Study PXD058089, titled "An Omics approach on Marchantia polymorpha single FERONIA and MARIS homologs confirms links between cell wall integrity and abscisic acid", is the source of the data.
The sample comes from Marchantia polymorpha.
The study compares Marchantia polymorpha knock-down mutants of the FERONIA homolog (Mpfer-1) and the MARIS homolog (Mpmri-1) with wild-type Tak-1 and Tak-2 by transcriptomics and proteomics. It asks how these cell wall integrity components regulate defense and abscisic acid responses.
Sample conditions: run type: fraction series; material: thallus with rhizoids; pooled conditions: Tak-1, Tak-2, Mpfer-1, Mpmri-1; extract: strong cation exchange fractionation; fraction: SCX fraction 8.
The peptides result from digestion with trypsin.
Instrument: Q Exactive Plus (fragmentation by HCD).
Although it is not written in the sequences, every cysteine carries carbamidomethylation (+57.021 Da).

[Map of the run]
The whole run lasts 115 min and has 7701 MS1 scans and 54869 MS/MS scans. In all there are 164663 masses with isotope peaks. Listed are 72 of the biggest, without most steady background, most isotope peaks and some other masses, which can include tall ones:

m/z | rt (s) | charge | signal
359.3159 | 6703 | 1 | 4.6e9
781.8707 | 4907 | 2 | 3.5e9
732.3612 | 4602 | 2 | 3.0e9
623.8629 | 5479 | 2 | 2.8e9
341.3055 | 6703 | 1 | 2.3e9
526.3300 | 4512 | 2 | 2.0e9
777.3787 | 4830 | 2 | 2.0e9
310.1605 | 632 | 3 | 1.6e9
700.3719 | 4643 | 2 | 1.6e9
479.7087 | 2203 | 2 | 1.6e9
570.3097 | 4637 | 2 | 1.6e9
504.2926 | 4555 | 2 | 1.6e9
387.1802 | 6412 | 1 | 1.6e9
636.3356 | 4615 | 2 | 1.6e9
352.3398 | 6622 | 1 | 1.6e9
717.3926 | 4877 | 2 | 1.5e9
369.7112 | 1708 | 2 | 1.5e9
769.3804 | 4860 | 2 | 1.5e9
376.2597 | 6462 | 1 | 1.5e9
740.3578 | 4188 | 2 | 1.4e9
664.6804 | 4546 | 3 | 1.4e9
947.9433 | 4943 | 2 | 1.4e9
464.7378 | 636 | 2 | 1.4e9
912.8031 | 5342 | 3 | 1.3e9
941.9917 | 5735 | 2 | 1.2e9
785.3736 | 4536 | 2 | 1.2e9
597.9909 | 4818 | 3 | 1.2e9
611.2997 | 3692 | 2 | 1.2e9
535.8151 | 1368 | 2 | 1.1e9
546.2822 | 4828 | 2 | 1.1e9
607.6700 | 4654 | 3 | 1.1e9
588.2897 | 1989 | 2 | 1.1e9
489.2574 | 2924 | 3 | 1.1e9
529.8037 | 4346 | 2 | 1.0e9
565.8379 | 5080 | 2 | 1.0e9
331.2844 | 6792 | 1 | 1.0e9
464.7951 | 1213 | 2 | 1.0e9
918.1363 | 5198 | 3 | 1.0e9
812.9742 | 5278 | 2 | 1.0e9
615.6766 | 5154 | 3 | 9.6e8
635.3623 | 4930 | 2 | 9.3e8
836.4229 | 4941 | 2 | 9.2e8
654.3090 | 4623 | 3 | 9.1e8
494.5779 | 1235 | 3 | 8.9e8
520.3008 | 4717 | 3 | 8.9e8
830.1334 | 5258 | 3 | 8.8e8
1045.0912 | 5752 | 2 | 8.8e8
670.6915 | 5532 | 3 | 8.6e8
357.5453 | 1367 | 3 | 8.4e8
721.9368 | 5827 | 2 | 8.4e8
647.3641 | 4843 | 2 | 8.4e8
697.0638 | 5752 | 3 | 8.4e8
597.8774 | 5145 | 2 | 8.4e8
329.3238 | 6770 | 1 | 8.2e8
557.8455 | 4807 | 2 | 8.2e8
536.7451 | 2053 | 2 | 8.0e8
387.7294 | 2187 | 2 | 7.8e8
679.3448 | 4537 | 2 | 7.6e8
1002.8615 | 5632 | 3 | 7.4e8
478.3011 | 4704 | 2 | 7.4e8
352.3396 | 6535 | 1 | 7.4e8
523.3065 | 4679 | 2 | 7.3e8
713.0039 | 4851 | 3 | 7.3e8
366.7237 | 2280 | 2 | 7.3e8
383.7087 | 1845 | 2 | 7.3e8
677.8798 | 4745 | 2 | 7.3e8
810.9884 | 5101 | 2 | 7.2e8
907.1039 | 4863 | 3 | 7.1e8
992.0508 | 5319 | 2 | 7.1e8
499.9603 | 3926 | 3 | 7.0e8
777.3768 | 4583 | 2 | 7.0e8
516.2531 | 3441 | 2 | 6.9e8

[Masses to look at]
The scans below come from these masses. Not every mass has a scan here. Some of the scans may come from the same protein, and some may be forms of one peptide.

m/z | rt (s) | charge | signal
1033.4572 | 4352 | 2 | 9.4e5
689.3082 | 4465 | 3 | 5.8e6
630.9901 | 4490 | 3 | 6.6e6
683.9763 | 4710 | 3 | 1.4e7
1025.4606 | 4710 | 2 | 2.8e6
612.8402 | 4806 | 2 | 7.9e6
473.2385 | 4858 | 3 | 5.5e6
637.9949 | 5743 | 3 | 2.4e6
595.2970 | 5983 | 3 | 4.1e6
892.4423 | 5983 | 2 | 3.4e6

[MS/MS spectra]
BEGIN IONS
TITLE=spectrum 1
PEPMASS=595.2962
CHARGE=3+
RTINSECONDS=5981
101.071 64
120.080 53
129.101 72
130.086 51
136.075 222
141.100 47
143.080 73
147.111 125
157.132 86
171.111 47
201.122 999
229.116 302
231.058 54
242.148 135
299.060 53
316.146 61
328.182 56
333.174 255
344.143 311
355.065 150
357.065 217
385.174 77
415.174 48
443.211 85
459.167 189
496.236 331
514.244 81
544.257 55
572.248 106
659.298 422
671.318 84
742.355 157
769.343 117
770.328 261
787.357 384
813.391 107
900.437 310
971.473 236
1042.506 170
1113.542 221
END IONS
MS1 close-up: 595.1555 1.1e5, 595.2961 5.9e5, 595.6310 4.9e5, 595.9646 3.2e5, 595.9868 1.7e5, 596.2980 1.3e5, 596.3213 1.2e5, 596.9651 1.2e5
First choice: DLDDLVAAALQYYGEK
Conf.: high
Source protein: Thioredoxin domain-containing protein (AXG93_3218s1080, A0A176WJR9)
Annotated peaks: 101.071 (imm Q); 129.101 (y1-H2O); 130.086 (y1-NH3); 136.075 (imm Y); 143.080 (int AA); 147.111 (y1); 171.111 (int VA); 201.122 (a2); 229.116 (b2); 231.058 (int DD); 242.148 (int LQ); 316.146 (a3); 328.182 (int DLV); 333.174 (y3); 344.143 (b3); 385.174 (y6-H2O++); 443.211 (int DDLV); 459.167 (b4); 496.236 (y4); 544.257 (a5); 572.248 (b5); 659.298 (y5); 671.318 (b6); 742.355 (b7); 769.343 (y6-H2O); 770.328 (y6-NH3); 787.357 (y6); 813.391 (b8); 900.437 (y7); 971.473 (y8); 1042.506 (y9); 1113.542 (y10)

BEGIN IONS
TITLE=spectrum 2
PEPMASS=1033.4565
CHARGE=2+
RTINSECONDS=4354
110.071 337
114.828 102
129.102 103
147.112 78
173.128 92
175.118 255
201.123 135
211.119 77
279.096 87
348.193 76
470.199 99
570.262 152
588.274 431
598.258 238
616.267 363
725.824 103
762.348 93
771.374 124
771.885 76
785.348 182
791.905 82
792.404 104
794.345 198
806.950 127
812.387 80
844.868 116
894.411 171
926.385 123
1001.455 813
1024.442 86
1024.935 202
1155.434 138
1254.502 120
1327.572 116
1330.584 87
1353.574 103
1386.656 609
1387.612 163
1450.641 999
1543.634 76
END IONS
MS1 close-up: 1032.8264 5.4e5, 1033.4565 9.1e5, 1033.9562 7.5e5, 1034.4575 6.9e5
First choice: YDVTHPVVNDGEM[Oxidation]TMWR
Conf.: low
Lower-ranked matches: YDVTHPVVNDGEMTM[Oxidation]WR, low
Source protein: Thioredoxin domain-containing protein (AXG93_3218s1080, A0A176WJR9)
Annotated peaks (top candidate): 110.071 (imm H); 173.128 (int VT-CO); 175.118 (y1); 201.123 (int VT); 279.096 (b2); 588.274 (a5); 598.258 (b5-H2O); 616.267 (b5); 725.824 (y12++); 762.348 (y13-CH4SO++); 785.348 (y13-H2O++); 794.345 (y13++); 812.387 (b7); 844.868 (y14++); 894.411 (y15++); 926.385 (y7); 1001.455 (parent-CH4SO++); 1024.442 (parent-H2O++); 1024.935 (parent-NH3++); 1155.434 (y9); 1254.502 (y10); 1353.574 (y11); 1450.641 (y12)

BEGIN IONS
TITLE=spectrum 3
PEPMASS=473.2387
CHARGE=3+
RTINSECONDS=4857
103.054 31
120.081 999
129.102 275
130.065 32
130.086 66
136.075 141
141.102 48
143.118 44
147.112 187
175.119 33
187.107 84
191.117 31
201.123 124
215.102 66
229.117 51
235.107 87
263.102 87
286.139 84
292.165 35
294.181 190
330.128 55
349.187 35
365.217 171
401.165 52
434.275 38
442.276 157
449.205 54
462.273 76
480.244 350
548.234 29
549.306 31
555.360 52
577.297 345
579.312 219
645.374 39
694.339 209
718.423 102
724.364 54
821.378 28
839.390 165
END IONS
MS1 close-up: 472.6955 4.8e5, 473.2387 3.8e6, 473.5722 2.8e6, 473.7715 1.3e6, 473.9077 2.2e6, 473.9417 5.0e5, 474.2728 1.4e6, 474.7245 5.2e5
First choice: KYGLDFDVDAFK
Conf.: high
Source protein: Thioredoxin domain-containing protein (AXG93_3218s1080, A0A176WJR9)
Annotated peaks: 120.081 (imm F); 129.102 (y1-H2O); 130.086 (y1-NH3); 136.075 (imm Y); 147.112 (y1); 187.107 (int DV-CO); 201.123 (int LD-CO); 215.102 (int DV); 229.117 (int LD); 235.107 (int DF-CO); 263.102 (int DF); 286.139 (int GLD); 292.165 (b2); 294.181 (y2); 330.128 (int DVD); 349.187 (b3); 365.217 (y3); 401.165 (int DVDA); 434.275 (a4); 449.205 (int YGLD); 462.273 (b4); 480.244 (y4); 577.297 (b5); 579.312 (y5); 694.339 (y6); 724.364 (b6); 821.378 (b7-H2O); 839.390 (b7)

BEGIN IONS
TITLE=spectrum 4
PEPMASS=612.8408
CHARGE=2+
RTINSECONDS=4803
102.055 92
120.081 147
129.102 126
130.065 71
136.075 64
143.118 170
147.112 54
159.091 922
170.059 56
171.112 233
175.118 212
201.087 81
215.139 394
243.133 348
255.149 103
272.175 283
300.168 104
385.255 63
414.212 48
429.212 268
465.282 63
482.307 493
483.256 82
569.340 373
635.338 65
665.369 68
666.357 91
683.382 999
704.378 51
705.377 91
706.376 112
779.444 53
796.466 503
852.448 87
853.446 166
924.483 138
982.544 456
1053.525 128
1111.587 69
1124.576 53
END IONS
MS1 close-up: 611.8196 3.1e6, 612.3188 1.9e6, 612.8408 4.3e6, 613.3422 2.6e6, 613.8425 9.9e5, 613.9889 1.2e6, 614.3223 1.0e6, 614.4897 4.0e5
First choice: LEWLNSPPLR
Conf.: high
Source protein: Thioredoxin domain-containing protein (AXG93_3218s1080, A0A176WJR9)
Annotated peaks: 102.055 (imm E); 159.091 (imm W); 175.118 (y1); 215.139 (a2); 243.133 (b2); 272.175 (int WL-CO); 300.168 (int WL); 385.255 (y3); 414.212 (int WLN); 429.212 (b3); 465.282 (y4-NH3); 482.307 (y4); 569.340 (y5); 665.369 (y6-H2O); 666.357 (y6-NH3); 683.382 (y6); 779.444 (y7-NH3); 796.466 (y7); 982.544 (y8); 1111.587 (y9)

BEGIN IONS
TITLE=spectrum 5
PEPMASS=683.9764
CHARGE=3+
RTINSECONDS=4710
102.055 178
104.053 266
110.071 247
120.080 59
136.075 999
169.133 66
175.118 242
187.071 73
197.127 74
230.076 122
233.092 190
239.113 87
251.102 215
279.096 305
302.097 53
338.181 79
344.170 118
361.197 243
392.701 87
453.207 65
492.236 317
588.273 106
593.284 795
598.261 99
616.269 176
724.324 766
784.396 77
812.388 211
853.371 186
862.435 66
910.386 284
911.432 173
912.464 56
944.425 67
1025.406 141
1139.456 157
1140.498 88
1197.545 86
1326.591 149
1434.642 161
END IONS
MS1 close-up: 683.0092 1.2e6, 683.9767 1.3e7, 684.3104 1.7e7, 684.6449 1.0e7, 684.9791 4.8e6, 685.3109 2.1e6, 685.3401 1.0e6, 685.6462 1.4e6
First choice: YDVTHPVVNDGEMTMWR
Conf.: high
Source protein: Thioredoxin domain-containing protein (AXG93_3218s1080, A0A176WJR9)
Annotated peaks: 102.055 (imm E); 104.053 (imm M); 110.071 (imm H); 136.075 (imm Y); 169.133 (int PV-CO); 175.118 (y1); 187.071 (int GE); 197.127 (int PV); 230.076 (int ND); 239.113 (int TH); 251.102 (a2); 279.096 (b2); 302.097 (int DGE); 338.181 (int VTH); 344.170 (y2-NH3); 361.197 (y2); 453.207 (int DVTH); 492.236 (y3); 588.273 (a5); 593.284 (y4); 598.261 (b5-H2O); 616.269 (b5); 724.324 (y5); 784.396 (a7); 812.388 (b7); 853.371 (y6); 910.386 (y7); 1025.406 (y8); 1139.456 (y9); 1197.545 (b11); 1326.591 (b12); 1434.642 (y12)

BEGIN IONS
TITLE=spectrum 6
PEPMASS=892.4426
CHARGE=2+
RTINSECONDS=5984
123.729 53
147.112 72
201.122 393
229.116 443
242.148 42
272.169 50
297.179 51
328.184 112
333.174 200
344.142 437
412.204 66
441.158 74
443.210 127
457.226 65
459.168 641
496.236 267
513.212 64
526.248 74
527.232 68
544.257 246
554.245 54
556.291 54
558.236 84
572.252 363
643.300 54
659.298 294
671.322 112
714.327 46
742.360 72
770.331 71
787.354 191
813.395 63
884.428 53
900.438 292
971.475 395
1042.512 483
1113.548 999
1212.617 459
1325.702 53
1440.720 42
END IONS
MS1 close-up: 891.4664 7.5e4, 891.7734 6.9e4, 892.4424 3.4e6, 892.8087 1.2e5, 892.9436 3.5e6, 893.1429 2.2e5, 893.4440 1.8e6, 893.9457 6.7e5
Same neutral mass as scan 1, in a different charge state and at about the same time. Shared peaks include scan 1's y3, y4, y5, y6, y7, y8, y9 and y10.
First choice: DLDDLVAAALQYYGEK
Conf.: high
Source protein: Thioredoxin domain-containing protein (AXG93_3218s1080, A0A176WJR9)
Annotated peaks: 147.112 (y1); 201.122 (a2); 229.116 (b2); 242.148 (int LQ); 328.184 (int DLV); 333.174 (y3); 344.142 (b3); 441.158 (b4-H2O); 443.210 (int DDLV); 457.226 (int LDDL); 459.168 (b4); 496.236 (y4); 544.257 (a5); 554.245 (b5-H2O); 572.252 (b5); 659.298 (y5); 671.322 (b6); 742.360 (b7); 770.331 (y6-NH3); 787.354 (y6); 813.395 (b8); 884.428 (b9); 900.438 (y7); 971.475 (y8); 1042.512 (y9); 1113.548 (y10); 1212.617 (y11); 1325.702 (y12); 1440.720 (y13)

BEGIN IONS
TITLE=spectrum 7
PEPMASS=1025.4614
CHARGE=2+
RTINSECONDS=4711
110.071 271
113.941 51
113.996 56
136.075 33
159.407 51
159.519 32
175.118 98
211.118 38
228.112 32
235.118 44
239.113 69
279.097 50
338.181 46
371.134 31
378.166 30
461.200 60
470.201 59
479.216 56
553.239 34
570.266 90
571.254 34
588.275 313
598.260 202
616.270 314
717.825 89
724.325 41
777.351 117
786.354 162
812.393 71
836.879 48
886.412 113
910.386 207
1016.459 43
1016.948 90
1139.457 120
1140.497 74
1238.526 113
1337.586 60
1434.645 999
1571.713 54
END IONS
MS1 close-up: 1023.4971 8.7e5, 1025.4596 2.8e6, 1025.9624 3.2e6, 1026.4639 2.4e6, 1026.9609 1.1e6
Same neutral mass as scan 5, in a different charge state and at about the same time. The peaks in common include that scan's b2, b5, b7, y1, y5, y7, y9 and y12.
First choice: YDVTHPVVNDGEMTMWR
Conf.: high
Source protein: Thioredoxin domain-containing protein (AXG93_3218s1080, A0A176WJR9)
Annotated peaks: 110.071 (imm H); 136.075 (imm Y); 175.118 (y1); 211.118 (int TH-CO); 235.118 (int HP); 239.113 (int TH); 279.097 (b2); 338.181 (int VTH); 378.166 (b3); 461.200 (b4-H2O); 479.216 (b4); 588.275 (a5); 598.260 (b5-H2O); 616.270 (b5); 717.825 (y12++); 724.325 (y5); 777.351 (y13-H2O++); 786.354 (y13++); 812.393 (b7); 836.879 (y14++); 886.412 (y15++); 910.386 (y7); 1016.459 (parent-H2O++); 1016.948 (parent-NH3++); 1139.457 (y9); 1238.526 (y10); 1337.586 (y11); 1434.645 (y12); 1571.713 (y13)

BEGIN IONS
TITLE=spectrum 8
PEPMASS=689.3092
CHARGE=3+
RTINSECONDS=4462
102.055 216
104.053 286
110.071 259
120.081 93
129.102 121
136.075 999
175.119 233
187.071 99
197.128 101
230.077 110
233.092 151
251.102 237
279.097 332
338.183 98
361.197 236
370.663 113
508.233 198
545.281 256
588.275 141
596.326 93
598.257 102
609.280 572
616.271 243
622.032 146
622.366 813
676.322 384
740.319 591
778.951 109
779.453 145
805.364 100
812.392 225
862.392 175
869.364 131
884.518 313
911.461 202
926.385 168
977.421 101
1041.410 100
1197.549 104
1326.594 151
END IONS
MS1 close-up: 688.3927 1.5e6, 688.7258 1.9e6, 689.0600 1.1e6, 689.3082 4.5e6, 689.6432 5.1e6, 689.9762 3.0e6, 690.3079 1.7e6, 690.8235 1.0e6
Against scan 7, this peptide measures about 16.00 Da heavier. The peaks in common include that scan's b2, b5, b7 and y1. Shifted by that mass: scan 7's y5 to 740.319, y7 to 926.385.
First choice: YDVTHPVVNDGEMTM[Oxidation]WR
Conf.: high
Source protein: Thioredoxin domain-containing protein (AXG93_3218s1080, A0A176WJR9)
Annotated peaks: 102.055 (imm E); 104.053 (imm M); 110.071 (imm H); 136.075 (imm Y); 175.119 (y1); 187.071 (int GE); 197.128 (int PV); 230.077 (int ND); 251.102 (a2); 279.097 (b2); 338.183 (int VTH); 361.197 (y2); 370.663 (y5++); 508.233 (y3); 545.281 (y4-CH4SO); 588.275 (a5); 598.257 (b5-H2O); 609.280 (y4); 616.271 (b5); 676.322 (y5-CH4SO); 740.319 (y5); 805.364 (y6-CH4SO); 812.392 (b7); 869.364 (y6); 911.461 (b8); 926.385 (y7); 1041.410 (y8); 1197.549 (b11); 1326.594 (b12)

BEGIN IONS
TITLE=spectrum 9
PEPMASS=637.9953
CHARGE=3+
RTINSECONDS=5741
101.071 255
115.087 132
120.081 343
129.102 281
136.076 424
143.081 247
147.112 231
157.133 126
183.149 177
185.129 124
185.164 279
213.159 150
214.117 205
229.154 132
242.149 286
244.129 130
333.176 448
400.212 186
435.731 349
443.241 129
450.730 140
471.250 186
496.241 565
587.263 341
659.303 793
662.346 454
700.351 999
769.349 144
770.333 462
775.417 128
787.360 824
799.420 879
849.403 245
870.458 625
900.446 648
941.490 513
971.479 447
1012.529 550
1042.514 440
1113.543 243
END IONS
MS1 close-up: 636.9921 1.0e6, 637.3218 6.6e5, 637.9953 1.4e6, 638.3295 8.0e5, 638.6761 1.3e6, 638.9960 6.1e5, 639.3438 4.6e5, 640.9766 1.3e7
Compared with scan 6, the neutral mass is about 128.09 Da heavier. Recurring here: that scan's y3, y4, y5, y6, y7, y8, y9 and y10. Moved by the same mass: that scan's b4 to 587.263 (b5 here), b5 to 700.351 (b6 here), b6 to 799.420 (b7 here), b7 to 870.458 (b8 here), b8 to 941.490 (b9 here).
First choice: KDLDDLVAAALQYYGEK
Conf.: high
Source protein: Thioredoxin domain-containing protein (AXG93_3218s1080, A0A176WJR9)
Annotated peaks: 101.071 (imm Q); 115.087 (int AA-CO); 129.102 (y1-H2O); 136.076 (imm Y); 143.081 (int AA); 147.112 (y1); 157.133 (int AL-CO); 185.129 (int AL); 185.164 (int LV-CO); 213.159 (int LV); 214.117 (int AAA); 242.149 (int LQ); 244.129 (b2); 333.176 (y3); 400.212 (b7++); 435.731 (b8++); 450.730 (y7++); 471.250 (b9++); 496.241 (y4); 587.263 (b5); 659.303 (y5); 700.351 (b6); 769.349 (y6-H2O); 770.333 (y6-NH3); 787.360 (y6); 799.420 (b7); 870.458 (b8); 900.446 (y7); 941.490 (b9); 971.479 (y8); 1012.529 (b10); 1042.514 (y9); 1113.543 (y10)

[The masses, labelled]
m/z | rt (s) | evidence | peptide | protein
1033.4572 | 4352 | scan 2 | YDVTHPVVNDGEM[Oxidation]TMWR (site uncertain) | Thioredoxin domain-containing protein (A0A176WJR9)
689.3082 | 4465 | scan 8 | YDVTHPVVNDGEMTM[Oxidation]WR | Thioredoxin domain-containing protein (A0A176WJR9)
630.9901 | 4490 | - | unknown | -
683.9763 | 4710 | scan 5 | YDVTHPVVNDGEMTMWR | Thioredoxin domain-containing protein (A0A176WJR9)
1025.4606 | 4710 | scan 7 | YDVTHPVVNDGEMTMWR | Thioredoxin domain-containing protein (A0A176WJR9)
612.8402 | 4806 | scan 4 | LEWLNSPPLR | Thioredoxin domain-containing protein (A0A176WJR9)
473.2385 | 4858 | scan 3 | KYGLDFDVDAFK | Thioredoxin domain-containing protein (A0A176WJR9)
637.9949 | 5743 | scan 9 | KDLDDLVAAALQYYGEK | Thioredoxin domain-containing protein (A0A176WJR9)
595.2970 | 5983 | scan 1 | DLDDLVAAALQYYGEK | Thioredoxin domain-containing protein (A0A176WJR9)
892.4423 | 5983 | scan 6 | DLDDLVAAALQYYGEK | Thioredoxin domain-containing protein (A0A176WJR9)

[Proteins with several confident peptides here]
- Scans 1, 2, 3, 4, 5, 6, 7, 8 and 9: 5 peptides of Thioredoxin domain-containing protein (AXG93_3218s1080, A0A176WJR9). These scans cover residues 143-154, 456-465, 532-548 and 578-594 of its 1108 residues.